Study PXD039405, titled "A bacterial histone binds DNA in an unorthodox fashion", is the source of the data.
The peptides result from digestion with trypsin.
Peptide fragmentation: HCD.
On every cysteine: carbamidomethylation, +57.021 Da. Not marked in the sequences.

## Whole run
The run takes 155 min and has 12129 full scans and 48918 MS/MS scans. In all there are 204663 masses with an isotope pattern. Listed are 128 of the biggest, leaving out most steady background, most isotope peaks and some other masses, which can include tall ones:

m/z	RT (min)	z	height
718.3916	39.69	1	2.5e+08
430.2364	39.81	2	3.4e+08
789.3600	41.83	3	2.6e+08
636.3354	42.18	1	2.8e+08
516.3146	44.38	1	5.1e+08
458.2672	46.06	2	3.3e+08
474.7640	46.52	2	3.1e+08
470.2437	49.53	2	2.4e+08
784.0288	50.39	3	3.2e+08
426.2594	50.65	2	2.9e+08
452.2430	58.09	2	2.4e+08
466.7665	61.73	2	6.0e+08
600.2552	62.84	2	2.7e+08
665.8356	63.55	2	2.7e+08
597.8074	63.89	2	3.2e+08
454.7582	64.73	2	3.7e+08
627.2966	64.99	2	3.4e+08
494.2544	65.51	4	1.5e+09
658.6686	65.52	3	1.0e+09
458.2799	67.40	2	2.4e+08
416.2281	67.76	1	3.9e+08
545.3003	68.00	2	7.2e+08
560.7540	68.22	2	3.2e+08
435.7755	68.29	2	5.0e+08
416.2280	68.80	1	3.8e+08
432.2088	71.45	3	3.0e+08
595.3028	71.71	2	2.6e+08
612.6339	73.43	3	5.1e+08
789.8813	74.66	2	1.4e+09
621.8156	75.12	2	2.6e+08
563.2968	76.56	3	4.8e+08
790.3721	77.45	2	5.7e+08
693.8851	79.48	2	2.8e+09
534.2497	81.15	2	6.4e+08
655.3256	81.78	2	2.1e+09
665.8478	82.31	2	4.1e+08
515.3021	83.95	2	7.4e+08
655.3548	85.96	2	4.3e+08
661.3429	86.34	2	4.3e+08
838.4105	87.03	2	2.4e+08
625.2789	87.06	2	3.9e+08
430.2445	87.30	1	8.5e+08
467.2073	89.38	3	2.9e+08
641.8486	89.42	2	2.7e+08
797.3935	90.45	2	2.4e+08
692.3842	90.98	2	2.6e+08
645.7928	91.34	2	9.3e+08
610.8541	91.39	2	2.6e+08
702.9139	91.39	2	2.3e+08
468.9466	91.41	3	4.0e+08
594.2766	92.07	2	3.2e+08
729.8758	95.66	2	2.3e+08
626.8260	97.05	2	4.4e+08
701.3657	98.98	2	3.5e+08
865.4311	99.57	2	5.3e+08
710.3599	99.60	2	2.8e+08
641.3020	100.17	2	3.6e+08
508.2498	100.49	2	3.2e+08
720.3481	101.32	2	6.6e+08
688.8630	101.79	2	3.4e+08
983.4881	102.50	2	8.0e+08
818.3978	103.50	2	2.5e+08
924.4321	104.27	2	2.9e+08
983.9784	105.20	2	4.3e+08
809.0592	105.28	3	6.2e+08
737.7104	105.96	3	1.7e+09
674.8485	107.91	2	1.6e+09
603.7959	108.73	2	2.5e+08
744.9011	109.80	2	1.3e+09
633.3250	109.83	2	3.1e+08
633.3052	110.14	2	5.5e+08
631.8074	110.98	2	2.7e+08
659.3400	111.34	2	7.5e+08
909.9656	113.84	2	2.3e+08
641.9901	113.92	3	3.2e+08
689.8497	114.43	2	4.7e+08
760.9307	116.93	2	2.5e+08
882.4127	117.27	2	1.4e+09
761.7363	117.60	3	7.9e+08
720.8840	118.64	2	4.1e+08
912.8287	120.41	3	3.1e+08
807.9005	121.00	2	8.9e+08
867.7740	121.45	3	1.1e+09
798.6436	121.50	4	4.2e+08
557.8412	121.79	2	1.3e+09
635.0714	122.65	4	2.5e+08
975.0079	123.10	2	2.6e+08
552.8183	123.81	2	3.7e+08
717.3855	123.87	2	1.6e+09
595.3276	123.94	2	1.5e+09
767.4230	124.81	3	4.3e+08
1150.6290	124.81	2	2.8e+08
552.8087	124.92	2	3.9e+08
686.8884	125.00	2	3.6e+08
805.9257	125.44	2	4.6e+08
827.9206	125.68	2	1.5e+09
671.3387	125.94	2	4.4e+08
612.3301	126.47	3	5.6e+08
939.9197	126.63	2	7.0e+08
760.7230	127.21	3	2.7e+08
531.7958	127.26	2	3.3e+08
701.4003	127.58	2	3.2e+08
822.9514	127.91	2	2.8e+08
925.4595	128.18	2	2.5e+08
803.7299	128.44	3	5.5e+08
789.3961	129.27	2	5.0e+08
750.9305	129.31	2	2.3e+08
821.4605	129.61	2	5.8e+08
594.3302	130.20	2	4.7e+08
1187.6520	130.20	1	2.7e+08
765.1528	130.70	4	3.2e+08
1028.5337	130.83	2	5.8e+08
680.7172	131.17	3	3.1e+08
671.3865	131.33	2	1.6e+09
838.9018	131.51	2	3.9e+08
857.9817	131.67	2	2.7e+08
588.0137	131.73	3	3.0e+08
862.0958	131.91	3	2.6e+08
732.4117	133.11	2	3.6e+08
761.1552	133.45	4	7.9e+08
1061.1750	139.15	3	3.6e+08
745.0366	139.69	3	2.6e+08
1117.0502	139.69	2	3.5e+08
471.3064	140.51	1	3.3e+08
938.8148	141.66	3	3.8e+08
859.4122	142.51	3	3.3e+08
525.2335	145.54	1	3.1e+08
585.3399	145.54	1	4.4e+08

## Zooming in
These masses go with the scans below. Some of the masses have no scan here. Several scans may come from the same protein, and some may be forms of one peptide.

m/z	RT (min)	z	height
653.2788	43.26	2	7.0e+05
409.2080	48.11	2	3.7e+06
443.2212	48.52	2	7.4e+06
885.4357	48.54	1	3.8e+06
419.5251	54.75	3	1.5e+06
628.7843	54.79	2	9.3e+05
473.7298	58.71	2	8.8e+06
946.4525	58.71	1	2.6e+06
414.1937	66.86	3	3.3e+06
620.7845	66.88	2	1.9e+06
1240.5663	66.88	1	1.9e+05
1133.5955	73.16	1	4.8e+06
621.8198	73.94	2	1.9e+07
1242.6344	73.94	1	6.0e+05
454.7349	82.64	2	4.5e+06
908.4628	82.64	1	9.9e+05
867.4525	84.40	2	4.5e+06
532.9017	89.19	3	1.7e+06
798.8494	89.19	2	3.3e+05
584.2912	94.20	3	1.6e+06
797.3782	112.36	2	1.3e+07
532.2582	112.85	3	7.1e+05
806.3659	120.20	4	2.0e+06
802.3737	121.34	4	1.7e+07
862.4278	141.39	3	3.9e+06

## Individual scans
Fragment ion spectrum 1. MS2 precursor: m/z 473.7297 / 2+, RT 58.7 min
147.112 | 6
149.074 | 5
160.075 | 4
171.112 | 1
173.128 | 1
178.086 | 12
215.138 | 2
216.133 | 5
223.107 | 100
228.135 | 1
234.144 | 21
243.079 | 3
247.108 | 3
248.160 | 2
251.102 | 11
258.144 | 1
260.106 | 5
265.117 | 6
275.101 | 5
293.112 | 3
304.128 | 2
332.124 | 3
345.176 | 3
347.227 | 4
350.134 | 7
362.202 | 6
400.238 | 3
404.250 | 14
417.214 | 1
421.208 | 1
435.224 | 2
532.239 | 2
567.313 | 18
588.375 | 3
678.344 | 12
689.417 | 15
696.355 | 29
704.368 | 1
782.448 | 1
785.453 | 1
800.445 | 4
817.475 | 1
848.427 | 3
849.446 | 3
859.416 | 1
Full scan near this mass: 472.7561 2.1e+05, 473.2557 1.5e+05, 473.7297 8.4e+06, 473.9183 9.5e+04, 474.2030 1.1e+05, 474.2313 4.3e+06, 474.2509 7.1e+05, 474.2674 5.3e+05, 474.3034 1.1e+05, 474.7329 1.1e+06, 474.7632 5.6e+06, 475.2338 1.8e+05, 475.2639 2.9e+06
What each peak is: y1 147.112, y2 234.144, y3 347.227, y4 404.250, y5 567.313, y6 696.355, y7 859.416, b2 251.102, y2-H2O 216.133, y6-H2O 678.344, y7-H2O^2+ 421.208, a2 223.107, internal GL 171.112, internal GLS 258.144, internal YE-CO 265.117, internal YE-H2O 275.101, internal YE 293.112, internal EYG-H2O 332.124, internal EYG 350.134
Call: SYEYGLSK (99%)
Source protein: Putative sporulation protein R (Bd0231, Q6MR68)

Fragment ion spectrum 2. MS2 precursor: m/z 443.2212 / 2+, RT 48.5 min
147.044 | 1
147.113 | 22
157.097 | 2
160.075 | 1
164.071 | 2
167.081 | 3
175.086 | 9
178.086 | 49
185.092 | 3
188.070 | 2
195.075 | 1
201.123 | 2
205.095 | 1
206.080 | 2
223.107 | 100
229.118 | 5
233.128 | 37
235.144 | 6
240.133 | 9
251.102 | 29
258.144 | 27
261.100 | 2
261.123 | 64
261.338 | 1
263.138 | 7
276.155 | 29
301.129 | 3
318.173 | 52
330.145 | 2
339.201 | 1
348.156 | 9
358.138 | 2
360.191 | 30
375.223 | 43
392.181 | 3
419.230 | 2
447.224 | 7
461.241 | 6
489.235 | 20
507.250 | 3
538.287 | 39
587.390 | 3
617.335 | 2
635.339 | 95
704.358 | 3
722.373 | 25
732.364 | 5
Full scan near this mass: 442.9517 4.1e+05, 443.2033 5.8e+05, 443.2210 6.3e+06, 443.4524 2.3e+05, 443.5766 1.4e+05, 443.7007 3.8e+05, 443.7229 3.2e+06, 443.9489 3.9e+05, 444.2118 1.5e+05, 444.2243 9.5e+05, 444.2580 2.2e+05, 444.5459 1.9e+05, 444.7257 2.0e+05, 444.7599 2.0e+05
What each peak is: y1 147.113, y2 276.155, y3 375.223, y4 538.287, y5 635.339, y5^2+ 318.173, y6 722.373, b2 251.102, b3 348.156, y2-H2O 258.144, y5-H2O 617.335, y6-H2O 704.358, b3-H2O 330.145, a2 223.107, internal SP-CO 157.097, internal SP-H2O 167.081, internal SP 185.092, internal VE-CO 201.123, internal VE 229.118, internal PY-CO 233.128, internal YV-CO 235.144, internal PY 261.123, internal YV 263.138, internal PYV 360.191, internal YVE 392.181, internal SPYV 447.224, internal PYVE 489.235
Call: YSPYVEK (99%)
Source protein: Putative sporulation protein R (Bd0231, Q6MR68)

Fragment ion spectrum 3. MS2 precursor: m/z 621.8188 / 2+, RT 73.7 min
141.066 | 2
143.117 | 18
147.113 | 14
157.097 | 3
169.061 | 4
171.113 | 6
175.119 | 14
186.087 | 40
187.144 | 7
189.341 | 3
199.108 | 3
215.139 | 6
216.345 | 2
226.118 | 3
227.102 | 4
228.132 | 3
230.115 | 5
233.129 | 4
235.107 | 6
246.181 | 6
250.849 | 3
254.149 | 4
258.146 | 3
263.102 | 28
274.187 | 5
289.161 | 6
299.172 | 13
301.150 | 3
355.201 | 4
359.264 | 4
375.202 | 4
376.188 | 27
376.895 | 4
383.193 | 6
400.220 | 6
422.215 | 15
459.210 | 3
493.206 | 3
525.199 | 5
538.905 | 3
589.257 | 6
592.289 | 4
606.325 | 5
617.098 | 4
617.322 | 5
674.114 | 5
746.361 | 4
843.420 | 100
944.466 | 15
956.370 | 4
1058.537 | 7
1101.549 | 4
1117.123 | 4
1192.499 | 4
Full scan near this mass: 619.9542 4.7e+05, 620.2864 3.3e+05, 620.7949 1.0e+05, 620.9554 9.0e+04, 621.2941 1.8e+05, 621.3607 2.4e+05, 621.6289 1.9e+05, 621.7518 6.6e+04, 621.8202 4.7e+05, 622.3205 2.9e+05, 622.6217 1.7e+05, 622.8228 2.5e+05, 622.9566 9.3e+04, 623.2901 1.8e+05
What each peak is: y1 175.119, y3 375.202, y5 617.322, y6 746.361, y7 843.420, y7^2+ 422.215, y8 944.466, b2 186.087, b3 299.172, b4 400.220, b2-NH3 169.061, b4-NH3 383.193, internal TP-CO 171.113, internal LT-CO 187.144, internal TP 199.108, internal LT 215.139, internal PE 227.102, internal NL 228.132
Call: ANLTPELEAER (99%)
Source protein: Putative sporulation protein R (Bd0231, Q6MR68)

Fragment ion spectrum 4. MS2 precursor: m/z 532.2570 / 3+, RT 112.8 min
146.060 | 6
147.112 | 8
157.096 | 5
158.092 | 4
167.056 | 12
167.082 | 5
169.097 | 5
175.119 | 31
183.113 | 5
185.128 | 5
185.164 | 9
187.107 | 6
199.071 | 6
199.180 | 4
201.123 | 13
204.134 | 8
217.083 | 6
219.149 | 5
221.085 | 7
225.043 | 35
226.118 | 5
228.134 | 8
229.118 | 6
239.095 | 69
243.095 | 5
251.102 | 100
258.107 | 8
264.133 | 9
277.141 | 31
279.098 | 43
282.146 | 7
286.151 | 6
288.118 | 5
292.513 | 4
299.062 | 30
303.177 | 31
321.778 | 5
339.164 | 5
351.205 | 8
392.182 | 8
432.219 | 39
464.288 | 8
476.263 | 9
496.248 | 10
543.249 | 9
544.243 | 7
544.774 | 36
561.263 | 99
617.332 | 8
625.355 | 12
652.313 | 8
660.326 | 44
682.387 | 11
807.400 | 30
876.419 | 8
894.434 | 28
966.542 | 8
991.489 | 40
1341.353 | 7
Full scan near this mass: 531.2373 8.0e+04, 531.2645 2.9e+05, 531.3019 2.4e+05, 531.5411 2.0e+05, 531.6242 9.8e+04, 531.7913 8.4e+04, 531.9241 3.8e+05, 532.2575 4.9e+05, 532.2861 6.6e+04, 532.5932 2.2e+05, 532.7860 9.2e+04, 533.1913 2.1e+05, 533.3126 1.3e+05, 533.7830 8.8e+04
What each peak is: y1 175.119, y2 303.177, y3 432.219, y4 561.263, y5 660.326, y6 807.400, y7 894.434, y8 991.489, y8^2+ 496.248, y9^2+ 544.774, b2 279.098, b3 392.182, y1-NH3 158.092, y2-NH3 286.151, y4-H2O 543.249, y4-NH3 544.243, y7-H2O 876.419, a2 251.102, internal VE-CO 201.123, internal IN 228.134, internal VE 229.118, internal EQ 258.107, internal PPS-H2O 264.133, internal PPS 282.146
Call: DYINPPSFVEEQR as its M+1 isotope (99%)
Source protein: Putative sporulation protein R (Bd0231, Q6MR68)

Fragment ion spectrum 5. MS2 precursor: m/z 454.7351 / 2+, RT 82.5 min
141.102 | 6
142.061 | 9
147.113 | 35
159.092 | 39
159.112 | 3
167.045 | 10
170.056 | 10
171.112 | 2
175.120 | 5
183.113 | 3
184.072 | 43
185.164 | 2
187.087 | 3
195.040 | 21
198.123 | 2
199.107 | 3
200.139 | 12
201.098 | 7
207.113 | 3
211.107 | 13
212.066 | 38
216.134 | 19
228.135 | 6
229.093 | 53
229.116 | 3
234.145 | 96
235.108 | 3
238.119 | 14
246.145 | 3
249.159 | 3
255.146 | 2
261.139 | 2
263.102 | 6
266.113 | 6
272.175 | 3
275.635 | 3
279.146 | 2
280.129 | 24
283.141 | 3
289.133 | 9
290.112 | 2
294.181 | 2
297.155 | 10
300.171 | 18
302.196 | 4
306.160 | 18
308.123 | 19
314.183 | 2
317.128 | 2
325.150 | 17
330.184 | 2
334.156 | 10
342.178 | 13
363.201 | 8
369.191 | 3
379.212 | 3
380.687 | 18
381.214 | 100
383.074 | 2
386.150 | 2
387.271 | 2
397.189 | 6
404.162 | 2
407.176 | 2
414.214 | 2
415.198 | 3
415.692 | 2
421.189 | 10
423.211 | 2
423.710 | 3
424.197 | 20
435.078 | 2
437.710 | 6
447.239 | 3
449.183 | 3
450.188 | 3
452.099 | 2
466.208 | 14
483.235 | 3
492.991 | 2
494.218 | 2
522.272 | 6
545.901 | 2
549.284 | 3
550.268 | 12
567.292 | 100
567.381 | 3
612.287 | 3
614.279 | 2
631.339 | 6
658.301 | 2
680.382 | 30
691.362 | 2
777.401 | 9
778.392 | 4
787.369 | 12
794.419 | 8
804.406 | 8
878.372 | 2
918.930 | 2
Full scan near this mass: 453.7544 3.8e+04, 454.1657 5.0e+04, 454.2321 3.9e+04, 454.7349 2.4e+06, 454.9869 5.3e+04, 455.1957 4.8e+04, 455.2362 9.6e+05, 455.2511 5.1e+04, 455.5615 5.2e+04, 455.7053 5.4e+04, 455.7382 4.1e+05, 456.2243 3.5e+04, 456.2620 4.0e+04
What each peak is: y1 147.113, y2 234.145, y3 381.214, y4 567.292, y5 680.382, y6 794.419, b2 229.093, b3 342.178, y2-H2O 216.134, y3-H2O 363.201, y4-H2O 549.284, y4-NH3 550.268, y4-NH3^2+ 275.635, b2-NH3 212.066, b3-NH3 325.150, b5-NH3 658.301, a2 201.098, a3 314.183, internal NI-CO 200.139, internal FS-CO 207.113, internal NI 228.135, internal FS 235.108, internal IW-CO 272.175, internal IW 300.171, internal WF-CO 306.160, internal WF 334.156, internal NIW 414.214, internal WFS 421.189, internal IWF 447.239, immonium W 159.092
Call: NNIWFSK (99%)
Source protein: Putative sporulation protein R (Bd0231, Q6MR68)

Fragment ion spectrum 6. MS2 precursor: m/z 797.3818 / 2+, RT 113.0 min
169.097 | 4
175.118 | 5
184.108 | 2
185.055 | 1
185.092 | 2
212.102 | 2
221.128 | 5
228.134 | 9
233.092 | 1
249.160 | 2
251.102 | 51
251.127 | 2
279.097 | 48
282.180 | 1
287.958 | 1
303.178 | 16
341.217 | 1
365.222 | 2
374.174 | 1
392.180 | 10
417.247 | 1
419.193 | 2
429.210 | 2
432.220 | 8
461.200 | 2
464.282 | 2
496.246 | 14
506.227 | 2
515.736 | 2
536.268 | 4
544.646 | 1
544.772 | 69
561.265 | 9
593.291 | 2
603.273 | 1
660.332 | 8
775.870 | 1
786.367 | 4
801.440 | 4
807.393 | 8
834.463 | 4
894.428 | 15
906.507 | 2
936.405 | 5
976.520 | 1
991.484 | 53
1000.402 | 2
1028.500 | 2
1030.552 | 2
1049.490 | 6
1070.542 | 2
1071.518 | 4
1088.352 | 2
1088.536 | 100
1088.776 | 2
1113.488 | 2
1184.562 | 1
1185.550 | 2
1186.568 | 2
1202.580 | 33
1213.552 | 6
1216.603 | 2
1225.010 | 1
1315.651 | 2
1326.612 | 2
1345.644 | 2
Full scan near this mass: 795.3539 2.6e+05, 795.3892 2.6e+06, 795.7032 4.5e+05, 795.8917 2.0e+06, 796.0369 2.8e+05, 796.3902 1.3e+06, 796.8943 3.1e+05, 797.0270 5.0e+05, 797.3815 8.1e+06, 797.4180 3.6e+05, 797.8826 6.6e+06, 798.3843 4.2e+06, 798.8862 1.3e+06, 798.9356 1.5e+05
What each peak is: y1 175.118, y2 303.178, y3 432.220, y4 561.265, y5 660.332, y6 807.393, y7 894.428, y8 991.484, y8^2+ 496.246, y9 1088.536, y9^2+ 544.772, y10 1202.580, y11 1315.651, b2 279.097, b3 392.180, b4 506.227, b5 603.273, y9-NH3 1071.518, y10-H2O 1184.562, y10-NH3 1185.550, b3-H2O 374.174, a2 251.102, internal NP-CO 184.108, internal PS 185.092, internal NP 212.102, internal IN 228.134, internal PPSF 429.210
Call: DYINPPSFVEEQR (99%)
Source protein: Putative sporulation protein R (Bd0231, Q6MR68)

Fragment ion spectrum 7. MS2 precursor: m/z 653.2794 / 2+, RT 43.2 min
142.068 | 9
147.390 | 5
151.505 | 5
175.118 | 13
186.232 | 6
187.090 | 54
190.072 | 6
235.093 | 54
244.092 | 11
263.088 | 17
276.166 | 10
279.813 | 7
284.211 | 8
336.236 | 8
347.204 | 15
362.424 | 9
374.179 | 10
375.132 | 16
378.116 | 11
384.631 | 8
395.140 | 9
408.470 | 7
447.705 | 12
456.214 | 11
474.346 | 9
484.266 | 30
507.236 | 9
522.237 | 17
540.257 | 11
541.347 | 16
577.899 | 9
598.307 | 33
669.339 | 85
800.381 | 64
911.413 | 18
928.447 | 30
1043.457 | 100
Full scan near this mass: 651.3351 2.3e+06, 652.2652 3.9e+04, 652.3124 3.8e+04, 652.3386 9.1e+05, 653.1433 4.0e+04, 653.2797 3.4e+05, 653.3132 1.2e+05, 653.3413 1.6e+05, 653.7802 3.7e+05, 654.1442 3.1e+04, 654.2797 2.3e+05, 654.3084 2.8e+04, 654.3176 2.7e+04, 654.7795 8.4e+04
What each peak is: y1 175.118, y2 276.166, y3 347.204, y4 484.266, y5 598.307, y6 669.339, y7 800.381, y8 928.447, y9 1043.457, y9^2+ 522.237, b2 263.088, b3 378.116, y8-NH3 911.413, y8-NH3^2+ 456.214, a2 235.093, internal DQ 244.092, internal MDQ 375.132
Call: MMDQMANHATR (99%)
Source protein: Putative sporulation protein R (Bd0231, Q6MR68)

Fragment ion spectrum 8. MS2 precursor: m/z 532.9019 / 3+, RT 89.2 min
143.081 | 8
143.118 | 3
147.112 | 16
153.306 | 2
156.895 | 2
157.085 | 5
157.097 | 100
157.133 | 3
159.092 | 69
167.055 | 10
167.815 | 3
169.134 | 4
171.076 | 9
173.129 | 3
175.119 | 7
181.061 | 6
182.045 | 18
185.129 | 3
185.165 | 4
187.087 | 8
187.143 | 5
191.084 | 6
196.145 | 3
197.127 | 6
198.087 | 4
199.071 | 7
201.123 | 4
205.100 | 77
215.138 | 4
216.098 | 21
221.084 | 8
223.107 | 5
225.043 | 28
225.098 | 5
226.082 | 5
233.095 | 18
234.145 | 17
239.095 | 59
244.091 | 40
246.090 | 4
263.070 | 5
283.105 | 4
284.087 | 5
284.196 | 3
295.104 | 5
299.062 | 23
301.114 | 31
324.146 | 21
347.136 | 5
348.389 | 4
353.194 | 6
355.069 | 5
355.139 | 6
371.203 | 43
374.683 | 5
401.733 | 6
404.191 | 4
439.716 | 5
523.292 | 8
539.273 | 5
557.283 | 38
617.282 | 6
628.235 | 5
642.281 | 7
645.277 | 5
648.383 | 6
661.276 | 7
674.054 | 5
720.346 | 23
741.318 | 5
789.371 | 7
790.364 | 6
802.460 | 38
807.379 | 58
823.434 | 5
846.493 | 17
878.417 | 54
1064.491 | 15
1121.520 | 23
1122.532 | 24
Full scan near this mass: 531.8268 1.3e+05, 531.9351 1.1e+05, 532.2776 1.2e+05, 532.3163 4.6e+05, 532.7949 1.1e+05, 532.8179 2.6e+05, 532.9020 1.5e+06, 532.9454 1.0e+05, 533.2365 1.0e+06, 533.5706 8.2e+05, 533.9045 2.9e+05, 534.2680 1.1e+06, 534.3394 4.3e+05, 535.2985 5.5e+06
What each peak is: y1 147.112, y2 234.145, y3 371.203, y4 557.283, y5 720.346, y6 807.379, y6^2+ 404.191, y7 878.417, y7^2+ 439.716, y8 1064.491, y9 1121.520, b2 233.095, b3 347.136, y3-H2O 353.194, y4-H2O 539.273, y6-H2O 789.371, y6-NH3 790.364, a2 205.100, internal NE-CO 216.098, internal HS 225.098, internal NE-H2O 226.082, internal NE 244.091, internal MN 246.090, internal NEG-H2O 283.105, internal NEG 301.114, internal WH 324.146, immonium W 159.092, y9 isotope 1122.532
Call: TMNEGWASYWHSK (99%)
Source protein: Putative sporulation protein R (Bd0231, Q6MR68)

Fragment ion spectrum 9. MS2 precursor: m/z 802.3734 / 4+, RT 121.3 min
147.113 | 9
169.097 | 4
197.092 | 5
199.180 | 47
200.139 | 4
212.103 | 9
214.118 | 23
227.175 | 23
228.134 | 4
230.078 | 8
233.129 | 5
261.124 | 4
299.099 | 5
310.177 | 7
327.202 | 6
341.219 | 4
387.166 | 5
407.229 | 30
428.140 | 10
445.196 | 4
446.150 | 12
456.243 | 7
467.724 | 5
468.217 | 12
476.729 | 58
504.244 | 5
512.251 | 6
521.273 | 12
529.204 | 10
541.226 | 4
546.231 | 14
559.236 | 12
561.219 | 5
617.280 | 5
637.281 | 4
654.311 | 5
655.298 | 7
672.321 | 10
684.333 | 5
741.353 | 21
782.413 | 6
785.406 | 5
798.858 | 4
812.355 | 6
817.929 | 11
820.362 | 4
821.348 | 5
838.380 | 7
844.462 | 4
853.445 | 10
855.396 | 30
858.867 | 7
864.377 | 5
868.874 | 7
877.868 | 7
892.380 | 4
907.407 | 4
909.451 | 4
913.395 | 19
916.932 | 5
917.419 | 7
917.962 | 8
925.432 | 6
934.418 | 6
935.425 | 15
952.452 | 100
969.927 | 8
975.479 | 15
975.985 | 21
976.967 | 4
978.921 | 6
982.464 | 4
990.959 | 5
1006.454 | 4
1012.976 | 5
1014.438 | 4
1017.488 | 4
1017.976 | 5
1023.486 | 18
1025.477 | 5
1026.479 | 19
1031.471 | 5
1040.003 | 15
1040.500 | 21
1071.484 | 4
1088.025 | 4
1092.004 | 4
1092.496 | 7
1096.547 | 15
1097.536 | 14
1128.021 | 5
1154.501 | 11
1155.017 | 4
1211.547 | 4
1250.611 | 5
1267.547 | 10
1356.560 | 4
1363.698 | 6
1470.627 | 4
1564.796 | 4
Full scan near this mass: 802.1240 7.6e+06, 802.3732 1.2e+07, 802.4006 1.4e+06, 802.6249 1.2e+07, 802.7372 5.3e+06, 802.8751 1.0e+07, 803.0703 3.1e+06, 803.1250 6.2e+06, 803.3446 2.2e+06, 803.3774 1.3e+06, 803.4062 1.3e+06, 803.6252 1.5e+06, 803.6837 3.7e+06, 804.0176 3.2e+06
What each peak is: y1 147.113, y2 310.177, y3 407.229, y4 521.273, y5 684.333, y6 741.353, y7 855.396, y8 952.452, y8^2+ 476.729, y9 1023.486, y9^2+ 512.251, y21^2+ 1154.501, y25^3+ 917.419, y28^3+ 1031.471, b2 227.175, b3 341.219, b4 456.243, b6 672.321, b7 785.406, b17^2+ 925.432, b18^2+ 990.959, b19^2+ 1026.479, b20^2+ 1092.004, y4-NH3 504.244, y7-NH3 838.380, y8-NH3 935.425, y8-NH3^2+ 468.217, y9-NH3 1006.454, y18-H2O^2+ 978.921, y19-H2O^2+ 1014.438, b6-H2O 654.311, b6-NH3 655.298, b17-NH3^2+ 916.932, b19-H2O^2+ 1017.488, b19-NH3^2+ 1017.976, a2 199.180, internal AP 169.097, internal LN-CO 200.139, internal PN 212.103, internal LN 228.134, internal ND 230.078, internal PY-CO 233.129, internal PY 261.124, internal DSEI 445.196, internal NDSE 446.150, internal PNGYN 546.231, b20^2+ isotope 1092.496
Call: ILNDSEIIDFADHHAGTMAMAPNGYNPYK as its M+1 isotope (99%)
Source protein: Putative sporulation protein R (Bd0231, Q6MR68)

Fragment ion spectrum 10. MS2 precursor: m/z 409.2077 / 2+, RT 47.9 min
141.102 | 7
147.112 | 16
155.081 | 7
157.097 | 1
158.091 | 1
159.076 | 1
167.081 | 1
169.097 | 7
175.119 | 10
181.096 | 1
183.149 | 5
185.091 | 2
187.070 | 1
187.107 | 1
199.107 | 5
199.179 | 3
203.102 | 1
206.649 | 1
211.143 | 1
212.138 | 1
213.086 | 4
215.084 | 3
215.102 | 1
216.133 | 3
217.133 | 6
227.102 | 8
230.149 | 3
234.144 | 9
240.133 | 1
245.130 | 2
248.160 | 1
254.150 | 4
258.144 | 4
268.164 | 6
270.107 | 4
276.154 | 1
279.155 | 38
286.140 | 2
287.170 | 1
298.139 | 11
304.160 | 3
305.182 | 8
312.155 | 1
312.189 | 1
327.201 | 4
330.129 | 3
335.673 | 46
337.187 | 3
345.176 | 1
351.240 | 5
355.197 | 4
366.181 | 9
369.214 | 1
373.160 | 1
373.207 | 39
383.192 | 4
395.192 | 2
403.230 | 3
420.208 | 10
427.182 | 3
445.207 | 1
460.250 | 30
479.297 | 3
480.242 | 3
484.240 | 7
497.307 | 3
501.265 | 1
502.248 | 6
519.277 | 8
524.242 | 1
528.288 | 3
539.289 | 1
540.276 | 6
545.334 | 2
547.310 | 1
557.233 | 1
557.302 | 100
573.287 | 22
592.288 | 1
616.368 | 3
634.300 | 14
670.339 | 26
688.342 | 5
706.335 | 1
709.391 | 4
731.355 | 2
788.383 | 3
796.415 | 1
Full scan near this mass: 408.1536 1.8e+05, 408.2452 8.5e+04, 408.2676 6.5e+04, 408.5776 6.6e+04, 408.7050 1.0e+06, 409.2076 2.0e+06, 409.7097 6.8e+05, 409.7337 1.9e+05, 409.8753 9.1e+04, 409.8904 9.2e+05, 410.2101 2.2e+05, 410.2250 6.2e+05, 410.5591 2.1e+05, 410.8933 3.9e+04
What each peak is: y1 147.112, y2 276.154, y3 373.207, y4 502.248, y5 573.287, y6 670.339, y6^2+ 335.673, b2 245.130, b4 445.207, y2-H2O 258.144, y3-H2O 355.197, y4-H2O 484.240, a2 217.133, internal PAE 298.139, internal PAEP 395.192, internal AEPE 427.182
Call: FPAEPEK (99%)
Source protein: Putative sporulation protein R (Bd0231, Q6MR68)

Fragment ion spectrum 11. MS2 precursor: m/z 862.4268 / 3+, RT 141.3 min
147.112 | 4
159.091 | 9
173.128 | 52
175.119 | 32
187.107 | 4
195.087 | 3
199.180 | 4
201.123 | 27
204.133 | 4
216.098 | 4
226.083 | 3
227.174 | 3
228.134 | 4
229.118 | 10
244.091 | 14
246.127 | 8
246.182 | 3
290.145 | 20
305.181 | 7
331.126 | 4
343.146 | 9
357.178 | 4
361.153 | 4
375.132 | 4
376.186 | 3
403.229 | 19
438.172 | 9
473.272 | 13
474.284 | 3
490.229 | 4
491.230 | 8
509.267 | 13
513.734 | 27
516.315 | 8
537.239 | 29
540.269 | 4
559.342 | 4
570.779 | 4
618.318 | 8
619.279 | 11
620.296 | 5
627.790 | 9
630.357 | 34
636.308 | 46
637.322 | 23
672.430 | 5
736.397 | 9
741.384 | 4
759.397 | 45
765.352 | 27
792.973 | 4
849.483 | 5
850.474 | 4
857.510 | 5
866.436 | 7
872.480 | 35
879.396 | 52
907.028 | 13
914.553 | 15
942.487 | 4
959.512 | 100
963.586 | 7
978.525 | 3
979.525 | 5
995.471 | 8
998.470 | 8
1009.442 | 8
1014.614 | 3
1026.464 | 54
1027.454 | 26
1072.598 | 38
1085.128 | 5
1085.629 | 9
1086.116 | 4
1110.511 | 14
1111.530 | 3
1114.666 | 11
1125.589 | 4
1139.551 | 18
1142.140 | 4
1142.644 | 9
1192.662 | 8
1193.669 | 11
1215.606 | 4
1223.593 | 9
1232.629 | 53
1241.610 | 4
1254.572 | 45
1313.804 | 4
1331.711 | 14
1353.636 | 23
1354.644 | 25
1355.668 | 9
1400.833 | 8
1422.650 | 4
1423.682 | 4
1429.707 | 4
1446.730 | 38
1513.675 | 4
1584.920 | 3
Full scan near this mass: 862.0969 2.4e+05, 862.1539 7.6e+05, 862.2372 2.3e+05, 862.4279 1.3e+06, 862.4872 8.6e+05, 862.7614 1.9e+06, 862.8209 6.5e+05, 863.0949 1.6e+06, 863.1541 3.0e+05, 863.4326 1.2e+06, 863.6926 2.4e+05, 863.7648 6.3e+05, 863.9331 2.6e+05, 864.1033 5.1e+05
What each peak is: y1 175.119, y2 290.145, y3 403.229, y4 516.315, y5 630.357, y6 759.397, y7 872.480, y8 959.512, y9 1072.598, y10 1232.629, y11 1331.711, y12 1446.730, b2 195.087, b4 438.172, b5 537.239, b6 636.308, b7 765.352, b8 879.396, b9 1026.464, b9^2+ 513.734, b10 1139.551, b11 1254.572, b11^2+ 627.790, b12 1353.636, b13 1513.675, y6-H2O 741.384, y8-NH3 942.487, y10-NH3 1215.606, y12-NH3 1429.707, b6-NH3 619.279, b9-NH3 1009.442, a9 998.470, internal LS-CO 173.128, internal LI-CO 199.180, internal LS 201.123, internal QD-CO 216.098, internal LI 227.174, internal NL 228.134, internal VE 229.118, internal QD 244.091, internal CLS-H2O 343.146, internal LEN 357.178, internal CLS 361.153, internal DVC 375.132, internal FID 376.186, internal VENF 490.229, b12 isotope 1354.644
Call: HGQDVVENFIDVCLSLENLIDR (99%)
Source protein: Putative sporulation protein R (Bd0231, Q6MR68)

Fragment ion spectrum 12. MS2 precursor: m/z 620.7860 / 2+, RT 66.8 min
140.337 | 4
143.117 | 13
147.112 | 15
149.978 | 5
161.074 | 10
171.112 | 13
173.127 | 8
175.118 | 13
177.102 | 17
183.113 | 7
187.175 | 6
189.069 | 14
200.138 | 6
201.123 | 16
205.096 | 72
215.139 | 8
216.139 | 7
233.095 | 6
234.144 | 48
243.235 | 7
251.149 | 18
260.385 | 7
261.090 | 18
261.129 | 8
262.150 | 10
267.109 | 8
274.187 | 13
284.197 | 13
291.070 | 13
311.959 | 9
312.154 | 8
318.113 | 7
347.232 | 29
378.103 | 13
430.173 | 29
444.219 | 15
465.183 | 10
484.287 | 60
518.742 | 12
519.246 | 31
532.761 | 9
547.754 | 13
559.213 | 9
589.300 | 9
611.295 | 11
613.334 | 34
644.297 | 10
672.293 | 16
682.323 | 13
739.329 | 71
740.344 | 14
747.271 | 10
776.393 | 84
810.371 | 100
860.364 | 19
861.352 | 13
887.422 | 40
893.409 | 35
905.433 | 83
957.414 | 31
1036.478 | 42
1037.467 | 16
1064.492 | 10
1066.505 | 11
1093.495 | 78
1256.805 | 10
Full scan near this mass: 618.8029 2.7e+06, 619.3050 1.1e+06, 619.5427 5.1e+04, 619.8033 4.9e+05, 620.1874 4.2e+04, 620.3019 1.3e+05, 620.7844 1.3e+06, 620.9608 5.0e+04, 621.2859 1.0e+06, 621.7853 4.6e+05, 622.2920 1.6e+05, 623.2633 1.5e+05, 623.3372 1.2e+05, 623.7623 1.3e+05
What each peak is: y1 147.112, y2 234.144, y3 347.232, y4 484.287, y5 613.334, y6 776.393, y7 905.433, y8 1036.478, y8^2+ 518.742, y9 1093.495, b2 205.096, b4 465.183, y7-H2O 887.422, y7-H2O^2+ 444.219, a2 177.102, internal GM-CO 161.074, internal LS-CO 173.127, internal LS-H2O 183.113, internal GM 189.069, internal LS 201.123, internal ME-CO 233.095, internal HL 251.149, internal ME 261.090, internal EH 267.109, internal GME 318.113, internal YEH 430.173, internal EYEH 559.213
Call: FGMEYEHLSK (99%)
Source protein: Putative sporulation protein R (Bd0231, Q6MR68)

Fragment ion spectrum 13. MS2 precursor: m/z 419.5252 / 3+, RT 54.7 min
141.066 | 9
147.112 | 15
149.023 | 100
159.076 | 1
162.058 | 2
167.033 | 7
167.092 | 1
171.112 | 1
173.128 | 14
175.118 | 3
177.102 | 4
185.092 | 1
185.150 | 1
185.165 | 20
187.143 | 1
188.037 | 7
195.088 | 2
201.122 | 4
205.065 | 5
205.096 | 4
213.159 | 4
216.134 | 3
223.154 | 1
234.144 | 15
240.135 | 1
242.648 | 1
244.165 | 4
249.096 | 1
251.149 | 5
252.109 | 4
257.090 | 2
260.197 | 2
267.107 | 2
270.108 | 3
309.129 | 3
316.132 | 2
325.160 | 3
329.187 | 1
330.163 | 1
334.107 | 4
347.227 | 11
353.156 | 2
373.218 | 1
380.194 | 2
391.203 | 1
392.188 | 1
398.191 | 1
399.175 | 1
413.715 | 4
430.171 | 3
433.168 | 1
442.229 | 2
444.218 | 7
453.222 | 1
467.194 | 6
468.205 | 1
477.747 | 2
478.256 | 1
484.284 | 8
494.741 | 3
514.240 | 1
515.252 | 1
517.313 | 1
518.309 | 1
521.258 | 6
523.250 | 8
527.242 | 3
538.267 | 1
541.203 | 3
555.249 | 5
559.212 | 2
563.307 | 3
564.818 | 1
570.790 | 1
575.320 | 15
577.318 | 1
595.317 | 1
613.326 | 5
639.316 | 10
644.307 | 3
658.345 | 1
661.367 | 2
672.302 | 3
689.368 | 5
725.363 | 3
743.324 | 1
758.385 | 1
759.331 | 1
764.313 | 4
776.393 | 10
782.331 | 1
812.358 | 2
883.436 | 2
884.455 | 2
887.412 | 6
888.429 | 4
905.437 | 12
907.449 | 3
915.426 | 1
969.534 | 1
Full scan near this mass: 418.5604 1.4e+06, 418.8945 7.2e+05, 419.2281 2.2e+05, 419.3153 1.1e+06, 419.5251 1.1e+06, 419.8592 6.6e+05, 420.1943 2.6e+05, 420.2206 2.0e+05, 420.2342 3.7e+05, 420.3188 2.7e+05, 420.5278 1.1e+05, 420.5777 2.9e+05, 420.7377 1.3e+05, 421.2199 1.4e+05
Compared with scan 12, the neutral mass is about 16.00 Da heavier. Shared peaks include scan 12's b2, y1, y2, y3, y4, y5, y6 and y7.
What each peak is: y1 147.112, y2 234.144, y3 347.227, y4 484.284, y4^2+ 242.648, y5 613.326, y6 776.393, y7 905.437, y7^2+ 453.222, y9^2+ 555.249, b2 205.096, y2-H2O 216.134, y5-H2O 595.317, y6-H2O 758.385, y7-H2O^2+ 444.218, y9-CH4SO^2+ 523.250, a2 177.102, p-CH4SO^3+ 398.191, internal GM[+15.9949]E 334.107, internal EHL 380.194, internal YEH 430.171, internal EYEH 559.212
Call: FGM[+15.9949]EYEHLSK (99%)
Source protein: Putative sporulation protein R (Bd0231, Q6MR68)

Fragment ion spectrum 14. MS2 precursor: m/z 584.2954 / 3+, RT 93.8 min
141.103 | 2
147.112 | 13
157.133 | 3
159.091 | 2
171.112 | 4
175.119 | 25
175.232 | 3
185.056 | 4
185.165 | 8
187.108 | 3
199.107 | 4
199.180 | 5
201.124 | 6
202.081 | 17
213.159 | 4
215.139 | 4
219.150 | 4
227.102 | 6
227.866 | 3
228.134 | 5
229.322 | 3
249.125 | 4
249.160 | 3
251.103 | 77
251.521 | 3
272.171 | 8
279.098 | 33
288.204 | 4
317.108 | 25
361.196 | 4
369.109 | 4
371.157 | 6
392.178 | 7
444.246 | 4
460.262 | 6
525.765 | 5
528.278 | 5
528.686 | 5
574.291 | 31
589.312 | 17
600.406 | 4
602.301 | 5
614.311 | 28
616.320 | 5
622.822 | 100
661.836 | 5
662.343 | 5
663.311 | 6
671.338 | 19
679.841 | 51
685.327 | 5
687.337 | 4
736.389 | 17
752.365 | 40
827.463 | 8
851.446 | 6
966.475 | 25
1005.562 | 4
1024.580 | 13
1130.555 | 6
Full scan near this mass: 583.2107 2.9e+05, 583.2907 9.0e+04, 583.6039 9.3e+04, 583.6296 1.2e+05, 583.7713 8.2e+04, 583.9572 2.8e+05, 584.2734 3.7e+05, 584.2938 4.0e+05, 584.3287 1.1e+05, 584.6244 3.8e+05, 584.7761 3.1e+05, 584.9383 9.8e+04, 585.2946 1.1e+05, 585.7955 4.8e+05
What each peak is: y1 175.119, y8^2+ 525.765, y9^2+ 574.291, y10^2+ 622.822, y11^2+ 679.841, y12^2+ 736.389, b2 279.098, b3 392.178, y9-NH3 1130.555, y10-NH3^2+ 614.311, y11-NH3^2+ 671.338, a2 251.103, internal IN 228.134, internal PPSFV 528.278
Call: DYINPPSFVEEQRR as its M+1 isotope (85%); alternatively none of these (15%)
Source protein: Putative sporulation protein R (Bd0231, Q6MR68)

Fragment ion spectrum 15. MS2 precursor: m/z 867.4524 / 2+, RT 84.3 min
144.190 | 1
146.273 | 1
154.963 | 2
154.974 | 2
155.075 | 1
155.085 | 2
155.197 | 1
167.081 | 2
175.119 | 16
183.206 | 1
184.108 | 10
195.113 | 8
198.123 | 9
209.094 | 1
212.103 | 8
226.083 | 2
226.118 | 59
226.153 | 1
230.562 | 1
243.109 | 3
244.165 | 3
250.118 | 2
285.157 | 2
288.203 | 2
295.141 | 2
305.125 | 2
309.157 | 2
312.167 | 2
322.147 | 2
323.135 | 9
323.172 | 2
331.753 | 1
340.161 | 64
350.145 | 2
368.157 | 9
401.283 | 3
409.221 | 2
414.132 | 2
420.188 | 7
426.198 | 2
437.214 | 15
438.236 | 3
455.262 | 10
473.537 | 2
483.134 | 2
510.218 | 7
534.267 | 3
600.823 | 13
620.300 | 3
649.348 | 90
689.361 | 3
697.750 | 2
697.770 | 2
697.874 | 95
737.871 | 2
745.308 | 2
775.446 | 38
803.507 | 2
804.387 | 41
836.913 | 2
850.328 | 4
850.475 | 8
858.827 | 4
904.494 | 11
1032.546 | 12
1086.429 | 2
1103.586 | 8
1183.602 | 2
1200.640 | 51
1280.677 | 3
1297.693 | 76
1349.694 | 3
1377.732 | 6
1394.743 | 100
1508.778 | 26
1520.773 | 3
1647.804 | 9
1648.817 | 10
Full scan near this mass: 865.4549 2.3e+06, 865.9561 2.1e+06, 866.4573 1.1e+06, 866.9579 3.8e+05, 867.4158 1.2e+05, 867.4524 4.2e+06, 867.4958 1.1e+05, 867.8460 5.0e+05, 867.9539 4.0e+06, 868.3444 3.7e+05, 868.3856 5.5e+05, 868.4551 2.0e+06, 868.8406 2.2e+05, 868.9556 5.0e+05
What each peak is: y1 175.119, y2 288.203, y3 401.283, y6 775.446, y7 904.494, y8 1032.546, y9 1103.586, y10 1200.640, y10^2+ 600.823, y11 1297.693, y11^2+ 649.348, y12 1394.743, y12^2+ 697.874, y13 1508.778, b2 226.118, b3 340.161, b4 437.214, b5 534.267, y10-NH3 1183.602, y12-NH3^2+ 689.361, b2-NH3 209.094, b3-H2O 322.147, b3-NH3 323.135, b4-NH3 420.188, a2 198.123, a3 312.167, a4 409.221, internal NP-CO 184.108, internal PP 195.113, internal NP 212.103, internal QN 243.109, internal NPP 309.157, internal PAQE 426.198, internal PPPAQE 620.300
Call: PQNPPPAQEPNYLLR (99%)
Source protein: Putative sporulation protein R (Bd0231, Q6MR68)

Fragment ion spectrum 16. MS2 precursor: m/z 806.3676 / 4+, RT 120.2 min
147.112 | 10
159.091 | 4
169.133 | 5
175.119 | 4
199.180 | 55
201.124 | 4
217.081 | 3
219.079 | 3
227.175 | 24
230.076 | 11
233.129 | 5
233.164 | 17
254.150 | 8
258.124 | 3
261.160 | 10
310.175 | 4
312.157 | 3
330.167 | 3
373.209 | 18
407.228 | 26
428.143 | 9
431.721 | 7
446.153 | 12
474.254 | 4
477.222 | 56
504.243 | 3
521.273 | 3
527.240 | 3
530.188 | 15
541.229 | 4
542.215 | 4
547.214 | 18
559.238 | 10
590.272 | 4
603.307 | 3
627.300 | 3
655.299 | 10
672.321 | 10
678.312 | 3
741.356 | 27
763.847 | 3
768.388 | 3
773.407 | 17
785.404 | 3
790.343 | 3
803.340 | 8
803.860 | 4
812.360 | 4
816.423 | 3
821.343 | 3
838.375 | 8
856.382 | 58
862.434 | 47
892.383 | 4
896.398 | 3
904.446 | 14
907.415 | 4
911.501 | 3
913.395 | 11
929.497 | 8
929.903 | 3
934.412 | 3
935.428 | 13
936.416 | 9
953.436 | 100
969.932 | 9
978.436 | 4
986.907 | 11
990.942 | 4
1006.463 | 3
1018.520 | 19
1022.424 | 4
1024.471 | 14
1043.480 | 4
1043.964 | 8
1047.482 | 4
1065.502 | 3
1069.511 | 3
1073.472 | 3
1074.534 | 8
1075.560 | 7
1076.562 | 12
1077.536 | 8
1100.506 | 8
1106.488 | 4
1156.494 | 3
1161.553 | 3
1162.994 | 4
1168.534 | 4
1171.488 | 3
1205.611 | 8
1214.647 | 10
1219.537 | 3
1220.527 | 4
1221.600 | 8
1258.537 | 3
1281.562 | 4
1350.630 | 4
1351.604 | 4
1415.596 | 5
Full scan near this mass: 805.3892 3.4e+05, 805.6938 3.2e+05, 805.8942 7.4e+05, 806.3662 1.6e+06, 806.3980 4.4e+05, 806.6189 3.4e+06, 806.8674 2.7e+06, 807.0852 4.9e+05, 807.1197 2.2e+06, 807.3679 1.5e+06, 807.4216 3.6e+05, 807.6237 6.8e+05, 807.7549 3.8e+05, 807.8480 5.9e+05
What each peak is: y1 147.112, y2 310.175, y3 407.228, y4 521.273, y6 741.356, y7 856.382, y8 953.436, y8^2+ 477.222, y9 1024.471, y21^2+ 1162.994, y22^2+ 1219.537, b2 227.175, b6 672.321, b7 785.404, b25^2+ 1351.604, y4-NH3 504.243, y8-NH3 936.416, y17-H2O^2+ 929.903, b6-NH3 655.299, a2 199.180, internal SE 217.081, internal AM[+15.9949] 219.079, internal ND 230.076, internal SEI-H2O 312.157, internal SEI 330.167, internal NDSE 446.153, internal PN[+0.9840]GYN 547.214
Call: ILNDSEIIDFADHHAGTMAM[+15.9949]APN[+0.9840]GYNPYK (55%); alternatively ILNDSEIIDFADHHAGTM[+15.9949]AMAPN[+0.9840]GYNPYK (45%)
Source protein: Putative sporulation protein R (Bd0231, Q6MR68)

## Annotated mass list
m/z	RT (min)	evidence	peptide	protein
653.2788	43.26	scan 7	MMDQMANHATR	Putative sporulation protein R (Q6MR68)
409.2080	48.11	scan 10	FPAEPEK	Putative sporulation protein R (Q6MR68)
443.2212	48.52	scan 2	YSPYVEK	Putative sporulation protein R (Q6MR68)
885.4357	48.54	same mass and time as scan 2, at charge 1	YSPYVEK	Putative sporulation protein R (Q6MR68)
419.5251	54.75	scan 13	FGM[+15.9949]EYEHLSK	Putative sporulation protein R (Q6MR68)
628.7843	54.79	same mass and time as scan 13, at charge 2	FGM[+15.9949]EYEHLSK	Putative sporulation protein R (Q6MR68)
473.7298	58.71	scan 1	SYEYGLSK	Putative sporulation protein R (Q6MR68)
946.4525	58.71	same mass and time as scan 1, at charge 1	SYEYGLSK	Putative sporulation protein R (Q6MR68)
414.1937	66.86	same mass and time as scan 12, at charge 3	FGMEYEHLSK	Putative sporulation protein R (Q6MR68)
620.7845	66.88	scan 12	FGMEYEHLSK	Putative sporulation protein R (Q6MR68)
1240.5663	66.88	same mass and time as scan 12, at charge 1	FGMEYEHLSK	Putative sporulation protein R (Q6MR68)
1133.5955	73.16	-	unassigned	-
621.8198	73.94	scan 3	ANLTPELEAER	Putative sporulation protein R (Q6MR68)
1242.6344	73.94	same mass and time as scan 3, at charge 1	ANLTPELEAER	Putative sporulation protein R (Q6MR68)
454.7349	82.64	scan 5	NNIWFSK	Putative sporulation protein R (Q6MR68)
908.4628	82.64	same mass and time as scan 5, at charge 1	NNIWFSK	Putative sporulation protein R (Q6MR68)
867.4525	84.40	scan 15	PQNPPPAQEPNYLLR	Putative sporulation protein R (Q6MR68)
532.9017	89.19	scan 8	TMNEGWASYWHSK	Putative sporulation protein R (Q6MR68)
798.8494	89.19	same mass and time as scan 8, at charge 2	TMNEGWASYWHSK	Putative sporulation protein R (Q6MR68)
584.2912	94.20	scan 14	DYINPPSFVEEQRR as its M+1 isotope	Putative sporulation protein R (Q6MR68)
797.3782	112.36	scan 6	DYINPPSFVEEQR	Putative sporulation protein R (Q6MR68)
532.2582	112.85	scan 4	DYINPPSFVEEQR as its M+1 isotope	Putative sporulation protein R (Q6MR68)
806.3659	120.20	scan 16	ILNDSEIIDFADHHAGTMAM[+15.9949]APN[+0.9840]GYNPYK (site uncertain)	Putative sporulation protein R (Q6MR68)
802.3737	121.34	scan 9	ILNDSEIIDFADHHAGTMAMAPNGYNPYK as its M+1 isotope	Putative sporulation protein R (Q6MR68)
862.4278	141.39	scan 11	HGQDVVENFIDVCLSLENLIDR	Putative sporulation protein R (Q6MR68)

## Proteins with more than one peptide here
- Scans 1, 2, 3, 4, 5, 6, 7, 8, 9, 10, 11, 12, 13, 14, 15 and 16: 13 peptides of Putative sporulation protein R (Bd0231, Q6MR68). These scans cover residues 2-12, 57-74, 114-120, 125-135, 143-171, 176-190, 198-211, 224-230, 268-280 and 286-314 of its 509 residues.